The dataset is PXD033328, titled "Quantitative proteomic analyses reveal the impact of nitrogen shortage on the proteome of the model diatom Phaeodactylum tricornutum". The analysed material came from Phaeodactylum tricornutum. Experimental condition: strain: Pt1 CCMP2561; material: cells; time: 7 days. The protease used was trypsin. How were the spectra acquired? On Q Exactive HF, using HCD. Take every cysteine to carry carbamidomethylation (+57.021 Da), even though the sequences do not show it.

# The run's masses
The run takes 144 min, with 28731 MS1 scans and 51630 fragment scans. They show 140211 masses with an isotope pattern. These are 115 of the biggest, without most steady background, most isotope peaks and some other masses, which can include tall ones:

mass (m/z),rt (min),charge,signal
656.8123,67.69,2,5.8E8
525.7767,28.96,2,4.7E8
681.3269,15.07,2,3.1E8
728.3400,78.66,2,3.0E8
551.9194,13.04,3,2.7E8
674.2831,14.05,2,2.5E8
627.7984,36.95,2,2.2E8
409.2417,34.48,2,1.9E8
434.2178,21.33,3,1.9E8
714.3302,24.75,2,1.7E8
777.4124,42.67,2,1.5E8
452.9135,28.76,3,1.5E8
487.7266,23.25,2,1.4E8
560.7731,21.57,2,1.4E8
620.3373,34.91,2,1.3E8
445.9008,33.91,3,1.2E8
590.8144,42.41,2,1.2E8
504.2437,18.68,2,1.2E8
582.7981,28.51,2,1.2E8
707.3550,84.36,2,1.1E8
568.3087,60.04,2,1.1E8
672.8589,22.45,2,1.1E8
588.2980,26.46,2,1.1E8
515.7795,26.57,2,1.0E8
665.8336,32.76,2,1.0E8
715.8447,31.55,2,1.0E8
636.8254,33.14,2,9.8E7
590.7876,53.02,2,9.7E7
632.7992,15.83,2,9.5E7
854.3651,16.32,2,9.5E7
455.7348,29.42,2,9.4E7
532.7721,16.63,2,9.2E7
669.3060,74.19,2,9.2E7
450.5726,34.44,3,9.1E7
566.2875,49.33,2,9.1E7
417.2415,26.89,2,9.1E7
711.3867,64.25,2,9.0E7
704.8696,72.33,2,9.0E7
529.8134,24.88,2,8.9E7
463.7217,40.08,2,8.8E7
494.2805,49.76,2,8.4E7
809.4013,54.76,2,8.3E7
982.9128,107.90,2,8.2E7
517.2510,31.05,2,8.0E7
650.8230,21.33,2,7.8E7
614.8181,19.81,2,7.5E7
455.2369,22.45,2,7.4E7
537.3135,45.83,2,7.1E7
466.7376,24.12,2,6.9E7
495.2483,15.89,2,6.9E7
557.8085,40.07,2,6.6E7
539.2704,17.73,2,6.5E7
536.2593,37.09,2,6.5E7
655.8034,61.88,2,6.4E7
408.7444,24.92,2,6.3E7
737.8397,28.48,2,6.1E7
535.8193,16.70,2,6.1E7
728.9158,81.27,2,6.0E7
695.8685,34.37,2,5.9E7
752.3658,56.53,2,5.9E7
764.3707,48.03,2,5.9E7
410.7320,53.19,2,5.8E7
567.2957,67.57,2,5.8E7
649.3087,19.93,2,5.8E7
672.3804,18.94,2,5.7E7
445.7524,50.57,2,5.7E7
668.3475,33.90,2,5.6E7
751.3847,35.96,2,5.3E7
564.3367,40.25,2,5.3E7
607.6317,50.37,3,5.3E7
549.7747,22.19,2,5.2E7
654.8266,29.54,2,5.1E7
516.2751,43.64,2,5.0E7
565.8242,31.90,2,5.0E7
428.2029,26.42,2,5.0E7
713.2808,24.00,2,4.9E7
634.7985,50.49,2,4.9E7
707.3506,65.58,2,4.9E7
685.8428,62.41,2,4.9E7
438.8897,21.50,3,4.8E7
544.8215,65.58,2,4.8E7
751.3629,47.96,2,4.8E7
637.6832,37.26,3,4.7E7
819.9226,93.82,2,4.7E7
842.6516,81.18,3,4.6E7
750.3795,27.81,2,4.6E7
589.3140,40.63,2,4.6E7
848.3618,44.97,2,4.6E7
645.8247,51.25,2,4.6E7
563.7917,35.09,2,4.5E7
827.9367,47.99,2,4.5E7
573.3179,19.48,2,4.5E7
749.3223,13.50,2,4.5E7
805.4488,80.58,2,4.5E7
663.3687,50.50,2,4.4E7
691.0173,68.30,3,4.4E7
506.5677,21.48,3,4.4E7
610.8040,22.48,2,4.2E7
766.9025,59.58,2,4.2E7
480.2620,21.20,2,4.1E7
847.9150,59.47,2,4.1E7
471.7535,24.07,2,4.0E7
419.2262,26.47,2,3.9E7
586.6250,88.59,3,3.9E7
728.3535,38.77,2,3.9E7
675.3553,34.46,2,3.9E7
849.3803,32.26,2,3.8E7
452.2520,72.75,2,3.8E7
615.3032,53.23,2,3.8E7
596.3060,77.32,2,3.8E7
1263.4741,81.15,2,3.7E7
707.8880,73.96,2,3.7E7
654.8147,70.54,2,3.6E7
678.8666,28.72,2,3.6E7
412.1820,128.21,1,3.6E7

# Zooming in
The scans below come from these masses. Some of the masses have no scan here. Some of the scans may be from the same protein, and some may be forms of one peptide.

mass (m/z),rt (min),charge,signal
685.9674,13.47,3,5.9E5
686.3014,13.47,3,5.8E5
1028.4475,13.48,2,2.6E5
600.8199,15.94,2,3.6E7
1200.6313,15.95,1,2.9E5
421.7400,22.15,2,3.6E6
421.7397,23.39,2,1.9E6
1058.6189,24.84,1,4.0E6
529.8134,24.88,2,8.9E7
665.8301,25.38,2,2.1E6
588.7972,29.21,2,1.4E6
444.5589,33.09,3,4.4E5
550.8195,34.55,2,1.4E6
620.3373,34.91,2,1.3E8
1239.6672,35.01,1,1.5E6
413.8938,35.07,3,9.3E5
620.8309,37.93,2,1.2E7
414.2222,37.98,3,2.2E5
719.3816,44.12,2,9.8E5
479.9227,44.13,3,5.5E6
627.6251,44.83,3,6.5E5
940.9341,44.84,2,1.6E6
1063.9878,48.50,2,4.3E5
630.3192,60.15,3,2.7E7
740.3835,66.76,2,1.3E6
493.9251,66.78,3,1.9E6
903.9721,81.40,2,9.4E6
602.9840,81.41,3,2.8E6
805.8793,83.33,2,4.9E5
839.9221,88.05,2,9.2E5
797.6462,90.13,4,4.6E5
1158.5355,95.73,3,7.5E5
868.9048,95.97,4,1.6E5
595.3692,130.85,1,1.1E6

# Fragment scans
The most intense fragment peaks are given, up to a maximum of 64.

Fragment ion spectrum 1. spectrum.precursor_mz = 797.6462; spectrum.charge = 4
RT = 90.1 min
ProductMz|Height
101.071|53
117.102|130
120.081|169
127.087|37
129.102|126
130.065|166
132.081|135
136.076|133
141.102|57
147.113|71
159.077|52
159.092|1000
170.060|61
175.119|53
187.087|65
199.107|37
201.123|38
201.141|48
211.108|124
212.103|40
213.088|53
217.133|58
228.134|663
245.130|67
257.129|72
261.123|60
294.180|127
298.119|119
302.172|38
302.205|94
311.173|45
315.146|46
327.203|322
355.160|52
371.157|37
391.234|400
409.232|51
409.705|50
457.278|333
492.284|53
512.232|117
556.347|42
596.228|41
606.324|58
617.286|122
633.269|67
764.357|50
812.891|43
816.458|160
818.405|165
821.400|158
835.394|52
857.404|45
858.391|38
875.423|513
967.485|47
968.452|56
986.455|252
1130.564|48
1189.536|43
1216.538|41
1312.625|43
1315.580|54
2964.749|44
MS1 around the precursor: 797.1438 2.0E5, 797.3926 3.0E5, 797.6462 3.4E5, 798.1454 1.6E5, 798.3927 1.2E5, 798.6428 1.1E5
Proposed sequence: VQVVM[+15.9949]NTEGRPLDADIELWQGPDNTPFK via the M+2 peak (prob. 90%)
Source protein: Uncharacterized protein (PHATRDRAFT_45465, B7FXS8)
Identified fragments: {"101.071": "Q immonium", "120.081": "F immonium", "129.102": "y1-H2O", "147.113": "y1", "159.092": "W immonium", "199.107": "internal TP", "211.108": "b2-NH3", "213.088": "internal PD", "217.133": "internal PF-CO", "228.134": "b2", "245.130": "internal PF", "294.180": "y2", "315.146": "internal WQ", "327.203": "b3", "391.234": "y3", "409.705": "y7²⁺", "492.284": "y4", "512.232": "internal PLDAD", "606.324": "y5", "812.891": "b15-NH3²⁺", "818.405": "y7", "821.400": "b15²⁺", "857.404": "y8-H2O", "858.391": "y8-NH3", "875.423": "y8", "986.455": "y9-NH3", "1130.564": "b10"}

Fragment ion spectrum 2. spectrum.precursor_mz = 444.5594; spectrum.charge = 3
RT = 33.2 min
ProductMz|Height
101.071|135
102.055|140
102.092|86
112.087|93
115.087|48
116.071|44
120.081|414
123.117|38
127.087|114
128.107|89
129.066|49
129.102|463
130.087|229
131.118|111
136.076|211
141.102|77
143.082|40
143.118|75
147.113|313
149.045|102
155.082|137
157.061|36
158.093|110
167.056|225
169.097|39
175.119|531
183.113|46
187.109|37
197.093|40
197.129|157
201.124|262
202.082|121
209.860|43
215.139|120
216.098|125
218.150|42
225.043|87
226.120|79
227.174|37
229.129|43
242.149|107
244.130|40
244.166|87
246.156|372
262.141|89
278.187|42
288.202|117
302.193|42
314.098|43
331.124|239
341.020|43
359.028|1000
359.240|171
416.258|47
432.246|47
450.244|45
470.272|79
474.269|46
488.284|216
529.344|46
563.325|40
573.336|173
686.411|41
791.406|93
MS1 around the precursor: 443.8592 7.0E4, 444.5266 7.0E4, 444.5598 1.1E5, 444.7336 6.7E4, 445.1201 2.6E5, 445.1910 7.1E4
Proposed sequence: GPSSSSPASVLDAR via the M+1 peak (prob. 80%)
Source protein: Uncharacterized protein (PHATRDRAFT_45465, B7FXS8), if the peptide is right
Identified fragments: {"112.087": "R-NH3 immonium", "127.087": "a2", "155.082": "b2", "158.093": "y1-NH3", "175.119": "y1", "229.129": "y2-NH3", "246.156": "y2", "474.269": "y4", "573.336": "y5"}

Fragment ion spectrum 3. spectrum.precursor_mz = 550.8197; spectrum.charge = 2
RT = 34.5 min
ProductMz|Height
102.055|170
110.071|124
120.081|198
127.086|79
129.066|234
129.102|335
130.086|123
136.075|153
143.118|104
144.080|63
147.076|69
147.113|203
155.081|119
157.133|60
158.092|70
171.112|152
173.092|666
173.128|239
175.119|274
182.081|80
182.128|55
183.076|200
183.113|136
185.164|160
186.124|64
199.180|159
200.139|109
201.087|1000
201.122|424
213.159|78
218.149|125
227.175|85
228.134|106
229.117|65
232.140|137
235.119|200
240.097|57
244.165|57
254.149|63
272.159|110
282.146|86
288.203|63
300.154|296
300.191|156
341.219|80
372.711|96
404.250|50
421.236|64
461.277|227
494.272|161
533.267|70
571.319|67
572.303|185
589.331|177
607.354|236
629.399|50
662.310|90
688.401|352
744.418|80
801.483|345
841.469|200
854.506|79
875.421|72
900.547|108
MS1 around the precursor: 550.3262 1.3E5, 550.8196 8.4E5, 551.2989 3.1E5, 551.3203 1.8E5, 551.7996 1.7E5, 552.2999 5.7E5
Proposed sequence: [+42.0106]-SAVIVQGGSLK (prob. 80%)
Source protein: Uncharacterized protein (PHATRDRAFT_45465, B7FXS8), if the peptide is right
Identified fragments: {"102.055": "a1", "129.102": "y1-H2O", "130.086": "y1-NH3", "143.118": "internal AV-CO", "147.113": "y1", "171.112": "internal AV", "173.092": "a2", "173.128": "internal SL-CO", "183.076": "b2-H2O", "183.113": "internal SL-H2O", "185.164": "internal VI-CO", "200.139": "internal VQ-CO", "201.087": "b2", "201.122": "internal SL", "213.159": "internal VI", "228.134": "internal VQ", "272.159": "a3", "282.146": "b3-H2O", "300.154": "b3", "341.219": "internal IVQ", "404.250": "y4", "461.277": "y5", "571.319": "y6-H2O", "572.303": "y6-NH3", "589.331": "y6", "688.401": "y7", "801.483": "y8", "900.547": "y9"}

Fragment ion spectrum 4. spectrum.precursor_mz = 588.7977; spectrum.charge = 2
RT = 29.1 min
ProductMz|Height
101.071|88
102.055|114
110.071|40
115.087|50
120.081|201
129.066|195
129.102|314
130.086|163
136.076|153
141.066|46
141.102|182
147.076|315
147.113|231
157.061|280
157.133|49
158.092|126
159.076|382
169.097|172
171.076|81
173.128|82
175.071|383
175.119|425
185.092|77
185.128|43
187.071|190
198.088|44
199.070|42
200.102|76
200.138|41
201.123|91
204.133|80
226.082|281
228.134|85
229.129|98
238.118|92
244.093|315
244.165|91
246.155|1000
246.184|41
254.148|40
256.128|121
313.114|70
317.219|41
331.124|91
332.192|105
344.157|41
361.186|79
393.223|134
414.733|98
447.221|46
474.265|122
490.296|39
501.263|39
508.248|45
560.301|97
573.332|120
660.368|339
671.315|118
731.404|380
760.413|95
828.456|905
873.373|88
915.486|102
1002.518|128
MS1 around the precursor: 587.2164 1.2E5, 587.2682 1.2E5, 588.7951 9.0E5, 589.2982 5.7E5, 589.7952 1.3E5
Proposed sequence: SSSSPASVLDAR (prob. 99%)
Source protein: Uncharacterized protein (PHATRDRAFT_45465, B7FXS8)
Identified fragments: {"141.066": "internal AS-H2O", "141.102": "internal PA-CO", "147.076": "a2", "157.061": "b2-H2O", "158.092": "y1-NH3", "159.076": "internal AS", "169.097": "internal PA", "175.071": "b2", "175.119": "y1", "185.092": "internal SP", "187.071": "internal DA", "229.129": "y2-NH3", "238.118": "internal SPA-H2O", "244.093": "b3-H2O", "246.155": "y2", "256.128": "internal SPA", "331.124": "b4-H2O", "344.157": "y3-NH3", "361.186": "y3", "414.733": "y8²⁺", "474.265": "y4", "573.332": "y5", "660.368": "y6", "731.404": "y7", "828.456": "y8", "915.486": "y9", "1002.518": "y10"}

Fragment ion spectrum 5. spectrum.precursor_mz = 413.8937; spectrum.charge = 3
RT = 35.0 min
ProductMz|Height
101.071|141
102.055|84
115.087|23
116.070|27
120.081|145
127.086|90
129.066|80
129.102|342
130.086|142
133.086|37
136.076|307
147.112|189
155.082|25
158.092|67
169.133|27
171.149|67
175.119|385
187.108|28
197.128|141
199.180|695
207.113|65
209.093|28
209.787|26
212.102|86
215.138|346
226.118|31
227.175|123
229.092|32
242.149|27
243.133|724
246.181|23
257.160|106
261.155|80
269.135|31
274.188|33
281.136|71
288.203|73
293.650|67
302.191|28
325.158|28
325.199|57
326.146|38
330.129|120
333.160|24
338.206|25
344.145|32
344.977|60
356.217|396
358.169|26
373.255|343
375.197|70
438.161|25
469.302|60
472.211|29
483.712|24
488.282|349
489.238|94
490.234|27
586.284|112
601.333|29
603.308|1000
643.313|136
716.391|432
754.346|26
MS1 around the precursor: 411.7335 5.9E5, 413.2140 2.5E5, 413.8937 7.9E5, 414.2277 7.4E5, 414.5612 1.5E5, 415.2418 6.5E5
Proposed sequence: IELLQGPNNNK (prob. 99%)
Source protein: Uncharacterized protein (PHATRDRAFT_45465, B7FXS8)
Identified fragments: {"101.071": "Q immonium", "102.055": "E immonium", "129.102": "y1-H2O", "130.086": "y1-NH3", "147.112": "y1", "215.138": "a2", "243.133": "b2", "261.155": "y2", "293.650": "y5²⁺", "326.146": "internal PNN", "338.206": "b3-H2O", "356.217": "b3", "358.169": "y3-NH3", "375.197": "y3", "469.302": "b4", "472.211": "y4-NH3", "489.238": "y4", "643.313": "y6", "754.346": "y7-NH3"}

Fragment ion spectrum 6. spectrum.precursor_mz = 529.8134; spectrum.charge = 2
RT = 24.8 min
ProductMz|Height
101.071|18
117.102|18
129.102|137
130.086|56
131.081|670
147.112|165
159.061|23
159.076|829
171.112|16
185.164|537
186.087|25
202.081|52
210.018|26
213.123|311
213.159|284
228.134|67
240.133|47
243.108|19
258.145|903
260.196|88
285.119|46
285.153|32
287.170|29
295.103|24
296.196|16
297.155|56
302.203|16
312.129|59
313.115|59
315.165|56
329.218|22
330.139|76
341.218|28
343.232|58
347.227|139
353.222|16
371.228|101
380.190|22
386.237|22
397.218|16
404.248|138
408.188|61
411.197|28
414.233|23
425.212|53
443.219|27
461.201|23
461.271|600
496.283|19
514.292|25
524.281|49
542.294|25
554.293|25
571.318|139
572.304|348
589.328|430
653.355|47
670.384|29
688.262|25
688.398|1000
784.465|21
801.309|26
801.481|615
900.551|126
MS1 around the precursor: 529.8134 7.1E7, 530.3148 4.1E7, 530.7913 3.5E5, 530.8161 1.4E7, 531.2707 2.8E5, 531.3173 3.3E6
Proposed sequence: SAVIVQGGSLK (prob. 99%)
Source protein: Uncharacterized protein (PHATRDRAFT_45465, B7FXS8)
Identified fragments: {"101.071": "Q immonium", "129.102": "y1-H2O", "130.086": "y1-NH3", "131.081": "a2", "147.112": "y1", "159.076": "b2", "171.112": "internal AV", "185.164": "internal VI-CO", "186.087": "internal QG", "202.081": "internal GGS", "213.159": "internal VI", "228.134": "internal VQ", "240.133": "b3-H2O", "243.108": "internal QGG", "258.145": "b3", "260.196": "y2", "285.153": "internal VQG", "315.165": "internal GGSL", "329.218": "y3-H2O", "330.139": "internal QGGS", "341.218": "internal IVQ", "343.232": "a4", "347.227": "y3", "353.222": "b4-H2O", "371.228": "b4", "386.237": "y4-H2O", "404.248": "y4", "461.271": "y5", "571.318": "y6-H2O", "572.304": "y6-NH3", "589.328": "y6", "670.384": "y7-H2O", "688.398": "y7", "801.481": "y8", "900.551": "y9"}

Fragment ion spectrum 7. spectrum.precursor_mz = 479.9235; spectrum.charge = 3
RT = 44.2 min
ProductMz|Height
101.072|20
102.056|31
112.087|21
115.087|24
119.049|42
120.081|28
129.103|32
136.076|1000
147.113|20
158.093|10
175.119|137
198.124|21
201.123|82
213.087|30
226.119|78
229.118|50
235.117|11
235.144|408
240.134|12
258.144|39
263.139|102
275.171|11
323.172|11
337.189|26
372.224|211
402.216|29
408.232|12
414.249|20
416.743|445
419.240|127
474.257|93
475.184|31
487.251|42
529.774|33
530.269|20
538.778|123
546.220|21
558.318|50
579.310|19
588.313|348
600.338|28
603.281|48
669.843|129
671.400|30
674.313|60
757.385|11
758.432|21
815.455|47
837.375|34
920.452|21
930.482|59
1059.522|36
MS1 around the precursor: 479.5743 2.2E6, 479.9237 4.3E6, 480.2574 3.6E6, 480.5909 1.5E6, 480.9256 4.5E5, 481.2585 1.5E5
Proposed sequence: VYVEDGSLRPFR (prob. 99%)
Source protein: Uncharacterized protein (PHATRDRAFT_45465, B7FXS8)
Identified fragments: {"102.056": "E immonium", "112.087": "R-NH3 immonium", "120.081": "F immonium", "136.076": "Y immonium", "158.093": "y1-NH3", "175.119": "y1", "201.123": "internal SL", "229.118": "internal VE", "235.144": "a2", "240.134": "internal GSL-H2O", "258.144": "internal GSL", "263.139": "b2", "402.216": "y3-NH3", "408.232": "y7-NH3²⁺", "414.249": "internal GSLR", "416.743": "y7²⁺", "419.240": "y3", "474.257": "y8²⁺", "529.774": "y9-H2O²⁺", "530.269": "y9-NH3²⁺", "538.778": "y9²⁺", "558.318": "y4-NH3", "579.310": "y10-H2O²⁺", "588.313": "y10²⁺", "669.843": "y11²⁺", "671.400": "y5-NH3", "758.432": "y6-NH3", "815.455": "y7-NH3", "930.482": "y8-NH3", "1059.522": "y9-NH3"}
Looks chimeric with: KPDFDAYIDPQK (3+, m/z 479.57): y1 147.113, y2 275.171, y3 372.224, y4 487.251, y5 600.338, b5 603.281, b6 674.313, b7 837.375

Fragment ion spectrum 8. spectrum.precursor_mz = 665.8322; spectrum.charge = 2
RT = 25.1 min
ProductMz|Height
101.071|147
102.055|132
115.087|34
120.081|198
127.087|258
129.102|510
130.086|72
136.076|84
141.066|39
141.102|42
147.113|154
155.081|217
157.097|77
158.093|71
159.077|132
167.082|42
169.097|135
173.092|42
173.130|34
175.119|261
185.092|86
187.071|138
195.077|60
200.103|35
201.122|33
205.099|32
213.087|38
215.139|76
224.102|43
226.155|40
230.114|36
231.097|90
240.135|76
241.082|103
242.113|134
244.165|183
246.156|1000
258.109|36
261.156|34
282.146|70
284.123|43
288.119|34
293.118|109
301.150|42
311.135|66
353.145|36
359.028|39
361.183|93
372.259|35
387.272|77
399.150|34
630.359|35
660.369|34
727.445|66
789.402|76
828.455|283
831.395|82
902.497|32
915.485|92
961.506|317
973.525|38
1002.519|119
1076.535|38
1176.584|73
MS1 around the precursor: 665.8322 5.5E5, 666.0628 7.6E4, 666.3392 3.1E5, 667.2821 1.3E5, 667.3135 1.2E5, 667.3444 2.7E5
Compared with scan 4, this peptide measures about 154.07 Da heavier. Recurring here: scan 4's y1, y2, y3, y6, y8, y9 and y10.
Proposed sequence: GPSSSSPASVLDAR (prob. 99%)
Source protein: Uncharacterized protein (PHATRDRAFT_45465, B7FXS8)
Identified fragments: {"127.087": "a2", "155.081": "b2", "158.093": "y1-NH3", "175.119": "y1", "224.102": "b3-H2O", "242.113": "b3", "246.156": "y2", "311.135": "b4-H2O", "361.183": "y3", "660.369": "y6", "828.455": "y8", "915.485": "y9", "1002.519": "y10", "1176.584": "y12"}

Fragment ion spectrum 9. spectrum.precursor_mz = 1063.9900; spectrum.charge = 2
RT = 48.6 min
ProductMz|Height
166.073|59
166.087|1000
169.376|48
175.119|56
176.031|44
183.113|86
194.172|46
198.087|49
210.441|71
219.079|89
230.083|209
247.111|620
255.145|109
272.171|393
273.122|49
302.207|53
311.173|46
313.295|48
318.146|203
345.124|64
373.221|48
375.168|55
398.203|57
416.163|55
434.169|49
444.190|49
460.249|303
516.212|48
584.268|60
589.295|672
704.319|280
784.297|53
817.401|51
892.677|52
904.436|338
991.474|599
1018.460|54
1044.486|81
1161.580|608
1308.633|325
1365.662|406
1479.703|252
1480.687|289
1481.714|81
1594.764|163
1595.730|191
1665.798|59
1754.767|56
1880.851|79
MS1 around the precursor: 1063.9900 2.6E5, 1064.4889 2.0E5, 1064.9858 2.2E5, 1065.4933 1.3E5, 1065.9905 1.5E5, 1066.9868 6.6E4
Proposed sequence: VM[+15.9949]AGSADNGFVASSIDESTPR (prob. 99%)
Source protein: Uncharacterized protein (PHATRDRAFT_45465, B7FXS8)
Identified fragments: {"175.119": "y1", "183.113": "b2-CH4SO", "219.079": "internal M[+15.9949]A", "247.111": "b2", "255.145": "y2-NH3", "272.171": "y2", "311.173": "b4-CH4SO", "318.146": "b3", "373.221": "y3", "375.168": "b4", "398.203": "b5-CH4SO", "434.169": "internal DNGF", "444.190": "b5-H2O", "460.249": "y4", "584.268": "b7-CH4SO", "589.295": "y5", "704.319": "y6", "817.401": "y7", "904.436": "y8", "991.474": "y9", "1044.486": "y10-H2O", "1161.580": "y11", "1308.633": "y12", "1365.662": "y13", "1479.703": "y14", "1594.764": "y15", "1665.798": "y16", "1754.767": "b18", "1880.851": "y19"}

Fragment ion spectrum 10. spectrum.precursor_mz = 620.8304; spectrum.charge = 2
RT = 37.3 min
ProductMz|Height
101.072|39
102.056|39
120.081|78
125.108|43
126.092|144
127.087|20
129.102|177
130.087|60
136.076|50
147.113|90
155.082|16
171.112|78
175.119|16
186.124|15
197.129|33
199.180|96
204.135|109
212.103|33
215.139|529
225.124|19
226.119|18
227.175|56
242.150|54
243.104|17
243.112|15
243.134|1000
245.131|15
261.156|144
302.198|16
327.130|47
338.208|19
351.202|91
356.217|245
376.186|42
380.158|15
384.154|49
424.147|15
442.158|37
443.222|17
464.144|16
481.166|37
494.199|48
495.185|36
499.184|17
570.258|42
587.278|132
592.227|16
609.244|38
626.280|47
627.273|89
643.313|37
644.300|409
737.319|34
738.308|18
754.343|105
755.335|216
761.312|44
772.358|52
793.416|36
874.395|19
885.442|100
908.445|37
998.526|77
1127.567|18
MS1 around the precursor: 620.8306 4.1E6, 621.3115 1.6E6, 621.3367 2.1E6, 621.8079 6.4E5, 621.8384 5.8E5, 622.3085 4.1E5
Against scan 5, this peptide measures about 0.99 Da heavier. Recurring here: scan 5's b2, b3, y1 and y2. Shifted by that mass: that scan's y3 to 376.186, y6 to 644.300.
Proposed sequence: IELLQGPNN[+0.9840]NK (prob. 95%)
Source protein: Uncharacterized protein (PHATRDRAFT_45465, B7FXS8)
Identified fragments: {"101.072": "Q immonium", "102.056": "E immonium", "127.087": "internal GP-CO", "129.102": "y1-H2O", "130.087": "y1-NH3", "147.113": "y1", "155.082": "internal GP", "199.180": "internal LL-CO", "212.103": "internal PN", "215.139": "a2", "225.124": "b2-H2O", "227.175": "internal LL", "242.150": "internal LQ", "243.134": "b2", "261.156": "y2", "327.130": "internal PNN[+0.9840]", "338.208": "b3-H2O", "356.217": "b3", "376.186": "y3", "384.154": "internal GPNN[+0.9840]", "443.222": "y8²⁺", "587.278": "y5", "627.273": "y6-NH3", "644.300": "y6", "755.335": "y7-NH3", "772.358": "y7", "885.442": "y8", "998.526": "y9", "1127.567": "y10"}

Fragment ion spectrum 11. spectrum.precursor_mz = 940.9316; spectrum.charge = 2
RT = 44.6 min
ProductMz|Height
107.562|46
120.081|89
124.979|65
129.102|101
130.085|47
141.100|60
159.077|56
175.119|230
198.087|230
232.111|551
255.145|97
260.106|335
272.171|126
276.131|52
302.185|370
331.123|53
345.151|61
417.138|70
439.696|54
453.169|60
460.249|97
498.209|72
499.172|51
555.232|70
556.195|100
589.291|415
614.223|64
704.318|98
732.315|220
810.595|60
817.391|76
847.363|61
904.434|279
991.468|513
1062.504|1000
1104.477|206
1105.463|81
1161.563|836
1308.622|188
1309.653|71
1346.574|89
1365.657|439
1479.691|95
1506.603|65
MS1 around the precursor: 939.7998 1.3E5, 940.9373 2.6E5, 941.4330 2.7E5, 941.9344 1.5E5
Compared with scan 9, this peptide measures about 246.12 Da lighter. The peaks in common include scan 9's y6, y7, y8, y9, y11, y12, y13 and y14.
Proposed sequence: AGSADNGFVASSIDESTPR (prob. 99%)
Source protein: Uncharacterized protein (PHATRDRAFT_45465, B7FXS8)
Identified fragments: {"120.081": "F immonium", "159.077": "internal SA", "175.119": "y1", "198.087": "b3-H2O", "255.145": "y2-NH3", "272.171": "y2", "331.123": "internal GSAD", "460.249": "y4", "499.172": "b6-NH3", "556.195": "b7-NH3", "589.291": "y5", "704.318": "y6", "817.391": "y7", "904.434": "y8", "991.468": "y9", "1062.504": "y10", "1161.563": "y11", "1308.622": "y12", "1365.657": "y13", "1479.691": "y14"}

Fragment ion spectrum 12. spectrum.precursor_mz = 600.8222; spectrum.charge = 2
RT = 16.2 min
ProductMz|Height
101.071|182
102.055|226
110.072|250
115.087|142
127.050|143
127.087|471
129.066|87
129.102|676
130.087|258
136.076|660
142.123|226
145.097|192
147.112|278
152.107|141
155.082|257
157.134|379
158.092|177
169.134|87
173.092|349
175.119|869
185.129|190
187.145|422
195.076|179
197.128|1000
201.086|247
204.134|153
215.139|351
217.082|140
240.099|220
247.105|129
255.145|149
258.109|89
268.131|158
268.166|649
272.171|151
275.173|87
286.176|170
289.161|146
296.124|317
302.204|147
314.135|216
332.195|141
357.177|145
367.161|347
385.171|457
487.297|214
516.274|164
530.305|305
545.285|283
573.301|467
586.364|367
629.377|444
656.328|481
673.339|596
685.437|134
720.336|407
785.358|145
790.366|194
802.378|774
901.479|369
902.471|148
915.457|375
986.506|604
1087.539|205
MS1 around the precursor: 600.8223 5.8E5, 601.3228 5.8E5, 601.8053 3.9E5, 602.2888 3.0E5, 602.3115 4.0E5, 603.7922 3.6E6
Proposed sequence: LTALEQQQNR (prob. 99%)
Source protein: Uncharacterized protein (PHATRDRAFT_45465, B7FXS8)
Identified fragments: {"101.071": "Q immonium", "102.055": "E immonium", "158.092": "y1-NH3", "175.119": "y1", "187.145": "a2", "197.128": "b2-H2O", "215.139": "b2", "268.166": "b3-H2O", "286.176": "b3", "289.161": "y2", "545.285": "y4", "673.339": "y5", "785.358": "y6-NH3", "802.378": "y6", "915.457": "y7", "986.506": "y8", "1087.539": "y9"}

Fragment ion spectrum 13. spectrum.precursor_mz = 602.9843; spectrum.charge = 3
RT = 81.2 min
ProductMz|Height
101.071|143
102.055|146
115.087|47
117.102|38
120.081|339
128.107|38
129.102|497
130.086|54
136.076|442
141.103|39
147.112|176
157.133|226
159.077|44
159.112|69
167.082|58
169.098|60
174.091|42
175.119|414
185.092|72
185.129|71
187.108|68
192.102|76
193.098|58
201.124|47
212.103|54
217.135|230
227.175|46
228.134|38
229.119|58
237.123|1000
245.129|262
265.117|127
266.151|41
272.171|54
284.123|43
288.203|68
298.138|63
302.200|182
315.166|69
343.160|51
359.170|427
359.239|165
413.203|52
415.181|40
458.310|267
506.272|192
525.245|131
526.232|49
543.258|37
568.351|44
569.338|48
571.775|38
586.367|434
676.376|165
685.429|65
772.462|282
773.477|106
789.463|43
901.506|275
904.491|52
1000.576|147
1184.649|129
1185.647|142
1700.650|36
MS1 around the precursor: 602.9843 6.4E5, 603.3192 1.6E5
Proposed sequence: TYPFNPSVESVQVALR (prob. 99%)
Source protein: Uncharacterized protein (PHATRDRAFT_45465, B7FXS8)
Identified fragments: {"101.071": "Q immonium", "102.055": "E immonium", "120.081": "F immonium", "136.076": "Y immonium", "157.133": "internal AL-CO", "159.112": "internal SV-CO", "167.082": "internal PS-H2O", "169.098": "internal SV-H2O", "175.119": "y1", "185.092": "internal PS", "185.129": "internal AL", "187.108": "internal SV", "201.124": "internal VE-CO", "212.103": "internal NP", "217.135": "internal PF-CO", "228.134": "internal VQ", "229.119": "internal VE", "237.123": "a2", "245.129": "internal PF", "265.117": "b2", "288.203": "y2", "315.166": "internal SVQ", "359.170": "internal PFN", "359.239": "y3", "413.203": "internal PSVE", "458.310": "y4", "543.258": "internal PFNPS", "569.338": "y5-NH3", "586.367": "y5", "685.429": "y6", "772.462": "y7", "901.506": "y8", "1000.576": "y9", "1184.649": "y11", "1185.647": "y11 13C"}

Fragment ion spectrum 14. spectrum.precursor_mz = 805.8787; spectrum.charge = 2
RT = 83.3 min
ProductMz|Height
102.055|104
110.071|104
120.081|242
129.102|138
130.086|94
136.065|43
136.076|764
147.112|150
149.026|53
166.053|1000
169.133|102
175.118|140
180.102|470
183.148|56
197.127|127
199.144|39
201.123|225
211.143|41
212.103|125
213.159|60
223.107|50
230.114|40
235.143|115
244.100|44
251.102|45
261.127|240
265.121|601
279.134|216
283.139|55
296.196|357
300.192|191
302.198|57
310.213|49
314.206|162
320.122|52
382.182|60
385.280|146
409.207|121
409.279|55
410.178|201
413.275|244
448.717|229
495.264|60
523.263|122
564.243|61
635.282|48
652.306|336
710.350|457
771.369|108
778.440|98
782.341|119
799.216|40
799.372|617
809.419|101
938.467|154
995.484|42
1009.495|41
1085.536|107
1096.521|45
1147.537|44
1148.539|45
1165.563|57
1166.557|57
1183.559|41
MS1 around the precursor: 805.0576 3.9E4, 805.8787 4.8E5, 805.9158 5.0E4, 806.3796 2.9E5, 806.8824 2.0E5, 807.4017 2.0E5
Proposed sequence: NTGHLEFPLSSYVM[+15.9949] (prob. 99%)
Source protein: Uncharacterized protein (PHATRDRAFT_45465, B7FXS8)
Identified fragments: {"102.055": "E immonium", "110.071": "H immonium", "120.081": "F immonium", "136.076": "Y immonium", "166.053": "y1", "183.148": "internal PL-CO", "201.123": "y2-CH4SO", "211.143": "internal PL", "223.107": "internal SY-CO", "251.102": "internal SY", "265.121": "y2", "382.182": "a4", "410.178": "b4", "448.717": "b8²⁺", "495.264": "a5", "523.263": "b5", "635.282": "b6-NH3", "652.306": "b6", "782.341": "b7-NH3", "799.372": "b7", "1165.563": "b11-H2O", "1166.557": "b11-NH3"}

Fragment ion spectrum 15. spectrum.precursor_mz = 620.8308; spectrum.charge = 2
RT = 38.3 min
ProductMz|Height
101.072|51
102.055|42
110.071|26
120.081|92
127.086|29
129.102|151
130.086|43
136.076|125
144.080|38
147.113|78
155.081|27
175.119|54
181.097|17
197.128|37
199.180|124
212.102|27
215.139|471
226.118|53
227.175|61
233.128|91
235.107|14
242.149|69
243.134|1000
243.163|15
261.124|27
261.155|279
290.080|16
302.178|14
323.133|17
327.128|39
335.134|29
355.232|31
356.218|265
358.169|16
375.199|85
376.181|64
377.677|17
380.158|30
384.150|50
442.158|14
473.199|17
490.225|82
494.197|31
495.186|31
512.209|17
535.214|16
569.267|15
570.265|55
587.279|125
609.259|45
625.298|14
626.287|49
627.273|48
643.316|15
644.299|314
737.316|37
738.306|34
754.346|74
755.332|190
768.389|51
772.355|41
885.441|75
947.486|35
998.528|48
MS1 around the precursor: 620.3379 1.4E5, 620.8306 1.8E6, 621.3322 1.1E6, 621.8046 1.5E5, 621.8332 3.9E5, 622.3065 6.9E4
Same precursor as scan 10. A modification may sit on another residue here, which would move the fragments between the two sites. The peaks in common include scan 10's b3, y1, y2, y5, y6, y7, y8 and y9.
Proposed sequence: IELLQGPN[+0.9840]NNK (prob. 70%) or IELLQGPNN[+0.9840]NK (prob. 25%)
Localization is not certain.
Source protein: Uncharacterized protein (PHATRDRAFT_45465, B7FXS8)
Identified fragments (first sequence): {"101.072": "Q immonium", "102.055": "E immonium", "127.086": "internal GP-CO", "129.102": "y1-H2O", "130.086": "y1-NH3", "147.113": "y1", "155.081": "internal GP", "199.180": "internal LL-CO", "215.139": "a2", "227.175": "internal LL", "242.149": "internal LQ", "243.134": "b2", "261.155": "y2", "327.128": "internal PN[+0.9840]N", "355.232": "internal LLQ", "356.218": "b3", "358.169": "y3-NH3", "375.199": "y3", "384.150": "internal GPN[+0.9840]N", "473.199": "y4-NH3", "490.225": "y4", "587.279": "y5", "627.273": "y6-NH3", "644.299": "y6", "755.332": "y7-NH3", "772.355": "y7", "885.441": "y8", "998.528": "y9"}

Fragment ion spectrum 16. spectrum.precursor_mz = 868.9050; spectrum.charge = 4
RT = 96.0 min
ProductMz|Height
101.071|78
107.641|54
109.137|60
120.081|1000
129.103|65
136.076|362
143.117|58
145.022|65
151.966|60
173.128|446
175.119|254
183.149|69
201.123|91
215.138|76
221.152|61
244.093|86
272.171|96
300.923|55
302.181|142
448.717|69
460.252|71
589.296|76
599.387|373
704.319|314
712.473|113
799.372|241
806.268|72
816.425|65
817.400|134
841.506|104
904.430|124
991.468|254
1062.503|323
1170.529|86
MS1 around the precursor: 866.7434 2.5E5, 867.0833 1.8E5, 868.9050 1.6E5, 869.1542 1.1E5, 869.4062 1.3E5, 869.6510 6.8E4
Against scan 9, this peptide measures about 1345.63 Da heavier. Shared peaks include that scan's y1, y2, y4, y5, y6, y7, y8 and y9.
Proposed sequence: NTGHLEFPLSSYVM[+15.9949]AGSADNGFVASSIDESTPR (prob. 90%)
Source protein: Uncharacterized protein (PHATRDRAFT_45465, B7FXS8)
Identified fragments: {"120.081": "F immonium", "136.076": "Y immonium", "173.128": "internal LS-CO", "175.119": "y1", "201.123": "internal LS", "272.171": "y2", "448.717": "b8²⁺", "460.252": "y4", "589.296": "y5", "704.319": "y6", "799.372": "b7", "817.400": "y7", "904.430": "y8", "991.468": "y9", "1062.503": "y10"}

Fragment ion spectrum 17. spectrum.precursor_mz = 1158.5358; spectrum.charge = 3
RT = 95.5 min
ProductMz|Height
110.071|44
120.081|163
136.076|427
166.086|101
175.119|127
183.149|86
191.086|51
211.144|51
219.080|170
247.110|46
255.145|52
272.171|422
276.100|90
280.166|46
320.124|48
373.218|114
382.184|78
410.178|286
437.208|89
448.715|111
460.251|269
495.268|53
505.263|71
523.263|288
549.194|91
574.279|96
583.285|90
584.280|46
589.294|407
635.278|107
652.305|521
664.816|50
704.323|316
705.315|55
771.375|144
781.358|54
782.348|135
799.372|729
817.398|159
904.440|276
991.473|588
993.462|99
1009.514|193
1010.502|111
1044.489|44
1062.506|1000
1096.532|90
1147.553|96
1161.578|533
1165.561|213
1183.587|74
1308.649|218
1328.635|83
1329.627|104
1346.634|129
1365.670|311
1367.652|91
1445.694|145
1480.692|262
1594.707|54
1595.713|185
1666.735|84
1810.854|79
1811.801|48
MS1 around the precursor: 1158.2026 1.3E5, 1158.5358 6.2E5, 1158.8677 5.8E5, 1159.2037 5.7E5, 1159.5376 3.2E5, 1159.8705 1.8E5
Compared with scan 16, the neutral mass is about 0.99 Da heavier. Recurring here: scan 16's y2, y4, y5, y6, y7, y8, y9 and y10.
Proposed sequence: NTGHLEFPLSSYVM[+15.9949]AGSADN[+0.9840]GFVASSIDESTPR (prob. 99%)
Source protein: Uncharacterized protein (PHATRDRAFT_45465, B7FXS8)
Identified fragments: {"110.071": "H immonium", "120.081": "F immonium", "136.076": "Y immonium", "175.119": "y1", "183.149": "internal PL-CO", "191.086": "internal M[+15.9949]A-CO", "211.144": "internal PL", "219.080": "internal M[+15.9949]A", "247.110": "internal VM[+15.9949]", "255.145": "y2-NH3", "272.171": "y2", "276.100": "internal M[+15.9949]AG", "320.124": "internal N[+0.9840]GF", "373.218": "y3", "382.184": "a4", "410.178": "b4", "448.715": "b8²⁺", "460.251": "y4", "495.268": "a5", "505.263": "b9²⁺", "523.263": "b5", "583.285": "b11-H2O²⁺", "589.294": "y5", "635.278": "b6-NH3", "652.305": "b6", "664.816": "b12-H2O²⁺", "704.323": "y6", "771.375": "a7", "781.358": "b7-H2O", "782.348": "b7-NH3", "799.372": "b7", "817.398": "y7", "904.440": "y8", "991.473": "y9", "1009.514": "b9", "1044.489": "y10-H2O", "1062.506": "y10", "1096.532": "b10", "1161.578": "y11", "1165.561": "b11-H2O", "1183.587": "b11", "1308.649": "y12", "1328.635": "b12-H2O", "1329.627": "b12-NH3", "1346.634": "b12", "1365.670": "y13", "1445.694": "b13", "1480.692": "y14", "1595.713": "y15", "1666.735": "y16"}

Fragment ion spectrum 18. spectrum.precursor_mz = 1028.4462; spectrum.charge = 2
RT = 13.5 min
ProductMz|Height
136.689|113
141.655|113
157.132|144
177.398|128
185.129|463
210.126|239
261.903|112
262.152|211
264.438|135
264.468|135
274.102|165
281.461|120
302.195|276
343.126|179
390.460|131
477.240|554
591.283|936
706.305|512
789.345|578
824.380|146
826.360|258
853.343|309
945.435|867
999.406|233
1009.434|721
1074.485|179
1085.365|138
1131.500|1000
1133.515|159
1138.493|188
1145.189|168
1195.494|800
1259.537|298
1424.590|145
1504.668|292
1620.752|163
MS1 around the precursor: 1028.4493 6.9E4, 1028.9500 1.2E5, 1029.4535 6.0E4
Proposed sequence: LASSEGSTQGEGVM[+15.9949]DNSQSR (prob. 99%)
Source protein: Uncharacterized protein (PHATRDRAFT_45465, B7FXS8)
Identified fragments: {"157.132": "a2", "185.129": "b2", "262.152": "y2", "274.102": "internal SEG", "477.240": "y4", "591.283": "y5", "706.305": "y6", "789.345": "y7-CH4SO", "853.343": "y7", "945.435": "y9-CH4SO", "1009.434": "y9", "1131.500": "y11-CH4SO", "1138.493": "y10", "1195.494": "y11", "1424.590": "y13"}

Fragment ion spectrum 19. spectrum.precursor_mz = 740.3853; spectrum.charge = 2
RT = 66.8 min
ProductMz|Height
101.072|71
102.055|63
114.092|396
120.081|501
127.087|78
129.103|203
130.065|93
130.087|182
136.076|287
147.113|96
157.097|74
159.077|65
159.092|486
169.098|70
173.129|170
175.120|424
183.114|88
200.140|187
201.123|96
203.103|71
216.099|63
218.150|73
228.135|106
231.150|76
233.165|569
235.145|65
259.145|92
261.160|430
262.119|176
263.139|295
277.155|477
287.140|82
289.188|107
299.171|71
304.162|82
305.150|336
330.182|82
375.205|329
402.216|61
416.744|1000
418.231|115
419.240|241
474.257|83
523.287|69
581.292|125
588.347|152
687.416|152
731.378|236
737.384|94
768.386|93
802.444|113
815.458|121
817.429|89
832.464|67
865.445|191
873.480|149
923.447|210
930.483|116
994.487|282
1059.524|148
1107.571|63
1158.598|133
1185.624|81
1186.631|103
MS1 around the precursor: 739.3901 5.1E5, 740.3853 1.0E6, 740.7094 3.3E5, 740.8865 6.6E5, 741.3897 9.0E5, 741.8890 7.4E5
Against scan 7, the neutral mass is about 42.01 Da heavier. The peaks in common include that scan's y1, y3, y7²⁺ and y8²⁺. Shifted by that mass: scan 7's b2 to 305.150.
Proposed sequence: [+42.0106]-VYVEDGSLRPFR (prob. 85%)
Source protein: Uncharacterized protein (PHATRDRAFT_45465, B7FXS8)
Identified fragments: {"102.055": "E immonium", "114.092": "a1", "120.081": "F immonium", "136.076": "Y immonium", "173.129": "internal SL-CO", "175.120": "y1", "183.114": "internal SL-H2O", "201.123": "internal SL", "235.145": "internal YV-CO", "263.139": "internal YV", "277.155": "a2", "287.140": "b2-H2O", "305.150": "b2", "402.216": "y3-NH3", "416.744": "y7²⁺", "419.240": "y3", "474.257": "y8²⁺", "731.378": "prec-H2O²⁺", "815.458": "y7-NH3", "930.483": "y8-NH3", "1059.524": "y9-NH3", "1158.598": "b10"}

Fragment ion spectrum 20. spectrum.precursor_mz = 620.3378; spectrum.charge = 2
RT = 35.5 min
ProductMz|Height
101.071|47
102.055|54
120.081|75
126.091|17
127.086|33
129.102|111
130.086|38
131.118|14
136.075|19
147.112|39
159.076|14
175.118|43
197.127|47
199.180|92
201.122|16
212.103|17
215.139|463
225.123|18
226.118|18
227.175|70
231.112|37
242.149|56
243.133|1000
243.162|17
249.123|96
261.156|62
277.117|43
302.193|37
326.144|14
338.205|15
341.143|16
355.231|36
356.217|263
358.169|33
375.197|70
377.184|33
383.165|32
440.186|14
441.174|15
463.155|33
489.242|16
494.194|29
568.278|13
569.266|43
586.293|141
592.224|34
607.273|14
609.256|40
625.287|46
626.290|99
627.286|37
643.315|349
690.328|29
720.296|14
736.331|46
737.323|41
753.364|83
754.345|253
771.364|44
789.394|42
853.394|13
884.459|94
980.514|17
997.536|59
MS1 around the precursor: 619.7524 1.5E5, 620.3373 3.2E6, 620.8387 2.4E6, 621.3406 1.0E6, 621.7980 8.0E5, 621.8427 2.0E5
Same neutral mass as scan 5, in a different charge state and at about the same time. Recurring here: that scan's b2, b3, y1, y2, y3, y4 and y6.
Proposed sequence: IELLQGPNNNK (prob. 99%)
Source protein: Uncharacterized protein (PHATRDRAFT_45465, B7FXS8)
Identified fragments: {"101.071": "Q immonium", "102.055": "E immonium", "129.102": "y1-H2O", "130.086": "y1-NH3", "147.112": "y1", "199.180": "internal LL-CO", "212.103": "internal PN", "215.139": "a2", "225.123": "b2-H2O", "227.175": "internal LL", "242.149": "internal LQ", "243.133": "b2", "261.156": "y2", "326.144": "internal PNN", "338.205": "b3-H2O", "355.231": "internal LLQ", "356.217": "b3", "358.169": "y3-NH3", "375.197": "y3", "383.165": "internal GPNN", "440.186": "internal PNNN", "489.242": "y4", "569.266": "y5-NH3", "586.293": "y5", "626.290": "y6-NH3", "643.315": "y6", "754.345": "y7-NH3", "771.364": "y7", "884.459": "y8", "980.514": "y9-NH3", "997.536": "y9"}

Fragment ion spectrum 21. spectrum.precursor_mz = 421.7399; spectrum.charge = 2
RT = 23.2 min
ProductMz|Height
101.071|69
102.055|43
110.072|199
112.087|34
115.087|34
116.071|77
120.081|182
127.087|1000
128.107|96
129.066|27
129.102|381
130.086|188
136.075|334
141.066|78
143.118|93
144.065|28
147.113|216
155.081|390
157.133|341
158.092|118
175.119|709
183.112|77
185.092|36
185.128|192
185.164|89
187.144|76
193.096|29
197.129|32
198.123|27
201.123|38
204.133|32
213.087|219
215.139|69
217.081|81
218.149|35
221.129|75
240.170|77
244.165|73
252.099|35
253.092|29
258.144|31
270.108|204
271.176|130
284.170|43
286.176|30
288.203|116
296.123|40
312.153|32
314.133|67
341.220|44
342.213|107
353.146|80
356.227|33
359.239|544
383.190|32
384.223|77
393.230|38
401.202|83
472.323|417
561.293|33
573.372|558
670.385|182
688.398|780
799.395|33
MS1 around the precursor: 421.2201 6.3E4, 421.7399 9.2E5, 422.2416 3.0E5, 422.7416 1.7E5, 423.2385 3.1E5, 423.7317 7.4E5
Proposed sequence: GPN[+0.9840]TIAIR (prob. 99%)
Source protein: Uncharacterized protein (PHATRDRAFT_45465, B7FXS8)
Identified fragments: {"112.087": "R-NH3 immonium", "127.087": "a2", "155.081": "b2", "157.133": "internal IA-CO", "158.092": "y1-NH3", "175.119": "y1", "185.092": "internal PN[+0.9840]-CO", "185.128": "internal IA", "187.144": "internal TI-CO", "197.129": "internal TI-H2O", "213.087": "internal PN[+0.9840]", "215.139": "internal TI", "217.081": "internal N[+0.9840]T", "252.099": "b3-H2O", "270.108": "b3", "271.176": "y2-NH3", "286.176": "internal TIA", "288.203": "y2", "296.123": "internal PN[+0.9840]T-H2O", "314.133": "internal PN[+0.9840]T", "342.213": "y3-NH3", "353.146": "b4-H2O", "359.239": "y3", "384.223": "y7-H2O²⁺", "393.230": "y7²⁺", "401.202": "internal N[+0.9840]TIA", "472.323": "y4", "573.372": "y5", "670.385": "y6-H2O", "688.398": "y6"}

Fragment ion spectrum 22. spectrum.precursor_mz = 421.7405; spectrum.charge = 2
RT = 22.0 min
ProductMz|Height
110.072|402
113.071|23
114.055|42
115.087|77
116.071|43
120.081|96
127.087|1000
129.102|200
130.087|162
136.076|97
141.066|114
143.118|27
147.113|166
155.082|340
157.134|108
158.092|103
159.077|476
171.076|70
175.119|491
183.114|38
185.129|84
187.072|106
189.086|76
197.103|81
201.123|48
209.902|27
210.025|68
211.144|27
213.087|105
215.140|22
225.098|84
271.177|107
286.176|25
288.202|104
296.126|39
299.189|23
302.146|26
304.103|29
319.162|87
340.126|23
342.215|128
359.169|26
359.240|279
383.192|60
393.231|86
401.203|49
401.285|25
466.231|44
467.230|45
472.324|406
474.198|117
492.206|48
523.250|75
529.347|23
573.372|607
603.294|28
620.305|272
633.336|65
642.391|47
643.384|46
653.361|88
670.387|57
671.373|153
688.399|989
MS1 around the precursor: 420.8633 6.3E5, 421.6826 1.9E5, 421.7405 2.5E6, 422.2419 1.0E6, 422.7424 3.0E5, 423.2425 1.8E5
The same precursor as scan 21. Shared peaks include scan 21's b2, y1, y2, y3, y4, y5, y6 and y7²⁺.
Proposed sequence: GPN[+0.9840]TIAIR (prob. 99%)
Source protein: Uncharacterized protein (PHATRDRAFT_45465, B7FXS8)
Identified fragments: {"127.087": "a2", "155.082": "b2", "157.134": "internal IA-CO", "158.092": "y1-NH3", "175.119": "y1", "185.129": "internal IA", "213.087": "internal PN[+0.9840]", "215.140": "internal TI", "271.177": "y2-NH3", "286.176": "internal TIA", "288.202": "y2", "342.215": "y3-NH3", "359.240": "y3", "393.231": "y7²⁺", "401.203": "internal N[+0.9840]TIA", "466.231": "b5-H2O", "472.324": "y4", "573.372": "y5", "670.387": "y6-H2O", "671.373": "y6-NH3", "688.399": "y6"}

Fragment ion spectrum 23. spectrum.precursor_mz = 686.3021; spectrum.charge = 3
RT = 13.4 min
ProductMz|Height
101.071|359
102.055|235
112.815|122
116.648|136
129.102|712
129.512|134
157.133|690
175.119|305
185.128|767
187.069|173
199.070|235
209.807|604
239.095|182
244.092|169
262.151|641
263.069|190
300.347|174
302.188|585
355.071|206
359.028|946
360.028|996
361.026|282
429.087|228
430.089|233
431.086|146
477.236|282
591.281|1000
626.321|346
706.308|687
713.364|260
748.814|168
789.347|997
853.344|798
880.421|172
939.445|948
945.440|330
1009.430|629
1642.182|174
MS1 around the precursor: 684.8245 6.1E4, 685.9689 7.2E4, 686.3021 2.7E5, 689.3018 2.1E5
Proposed sequence: LASSEGSTQGEGVM[+15.9949]DNSQSR via the M+1 peak (prob. 90%)
Source protein: Uncharacterized protein (PHATRDRAFT_45465, B7FXS8)
Identified fragments: {"101.071": "Q immonium", "102.055": "E immonium", "157.133": "a2", "175.119": "y1", "185.128": "b2", "244.092": "internal GEG", "262.151": "y2", "477.236": "y4", "591.281": "y5", "706.308": "y6", "789.347": "y7-CH4SO", "853.344": "y7", "945.440": "y9-CH4SO", "1009.430": "y9"}

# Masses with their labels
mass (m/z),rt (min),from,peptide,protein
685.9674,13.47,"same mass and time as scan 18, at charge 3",LASSEGSTQGEGVM[+15.9949]DNSQSR,Uncharacterized protein (B7FXS8)
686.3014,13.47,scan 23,LASSEGSTQGEGVM[+15.9949]DNSQSR via the M+1 peak,Uncharacterized protein (B7FXS8)
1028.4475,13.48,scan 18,LASSEGSTQGEGVM[+15.9949]DNSQSR,Uncharacterized protein (B7FXS8)
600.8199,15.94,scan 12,LTALEQQQNR,Uncharacterized protein (B7FXS8)
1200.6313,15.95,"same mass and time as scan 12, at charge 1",LTALEQQQNR,Uncharacterized protein (B7FXS8)
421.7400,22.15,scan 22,GPN[+0.9840]TIAIR,Uncharacterized protein (B7FXS8)
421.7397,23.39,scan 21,GPN[+0.9840]TIAIR,Uncharacterized protein (B7FXS8)
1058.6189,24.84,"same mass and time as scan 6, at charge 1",SAVIVQGGSLK,Uncharacterized protein (B7FXS8)
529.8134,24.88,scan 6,SAVIVQGGSLK,Uncharacterized protein (B7FXS8)
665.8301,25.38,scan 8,GPSSSSPASVLDAR,Uncharacterized protein (B7FXS8)
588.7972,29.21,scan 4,SSSSPASVLDAR,Uncharacterized protein (B7FXS8)
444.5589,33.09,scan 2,GPSSSSPASVLDAR via the M+1 peak (uncertain),"Uncharacterized protein (B7FXS8), if the peptide is right"
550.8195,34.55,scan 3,[+42.0106]-SAVIVQGGSLK (uncertain),"Uncharacterized protein (B7FXS8), if the peptide is right"
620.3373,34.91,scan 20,IELLQGPNNNK,Uncharacterized protein (B7FXS8)
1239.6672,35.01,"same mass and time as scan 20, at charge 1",IELLQGPNNNK,Uncharacterized protein (B7FXS8)
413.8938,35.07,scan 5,IELLQGPNNNK,Uncharacterized protein (B7FXS8)
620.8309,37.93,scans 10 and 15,IELLQGPNN[+0.9840]NK,Uncharacterized protein (B7FXS8)
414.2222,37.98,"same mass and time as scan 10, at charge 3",IELLQGPNN[+0.9840]NK,Uncharacterized protein (B7FXS8)
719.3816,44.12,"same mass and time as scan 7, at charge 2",VYVEDGSLRPFR,Uncharacterized protein (B7FXS8)
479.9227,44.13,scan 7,VYVEDGSLRPFR,Uncharacterized protein (B7FXS8)
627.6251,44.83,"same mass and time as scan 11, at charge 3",AGSADNGFVASSIDESTPR,Uncharacterized protein (B7FXS8)
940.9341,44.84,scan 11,AGSADNGFVASSIDESTPR,Uncharacterized protein (B7FXS8)
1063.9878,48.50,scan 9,VM[+15.9949]AGSADNGFVASSIDESTPR,Uncharacterized protein (B7FXS8)
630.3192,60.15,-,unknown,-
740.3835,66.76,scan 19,[+42.0106]-VYVEDGSLRPFR,Uncharacterized protein (B7FXS8)
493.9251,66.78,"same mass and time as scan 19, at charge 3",[+42.0106]-VYVEDGSLRPFR,Uncharacterized protein (B7FXS8)
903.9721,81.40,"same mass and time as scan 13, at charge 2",TYPFNPSVESVQVALR,Uncharacterized protein (B7FXS8)
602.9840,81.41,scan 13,TYPFNPSVESVQVALR,Uncharacterized protein (B7FXS8)
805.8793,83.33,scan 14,NTGHLEFPLSSYVM[+15.9949],Uncharacterized protein (B7FXS8)
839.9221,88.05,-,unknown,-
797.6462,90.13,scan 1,VQVVM[+15.9949]NTEGRPLDADIELWQGPDNTPFK via the M+2 peak,Uncharacterized protein (B7FXS8)
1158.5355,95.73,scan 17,NTGHLEFPLSSYVM[+15.9949]AGSADN[+0.9840]GFVASSIDESTPR,Uncharacterized protein (B7FXS8)
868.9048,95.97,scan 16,NTGHLEFPLSSYVM[+15.9949]AGSADNGFVASSIDESTPR,Uncharacterized protein (B7FXS8)
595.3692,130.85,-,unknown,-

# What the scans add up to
- Scans 1, 4, 5, 6, 7, 8, 9, 10, 11, 12, 13, 14, 15, 16, 17, 18, 19, 20, 21, 22 and 23: 14 peptides of Uncharacterized protein (PHATRDRAFT_45465, B7FXS8). These scans cover residues 60-103, 123-133, 145-172, 175-186, 194-234, 243-258 and 268-278 of its 350 residues. Scans 2 and 3 may belong here too.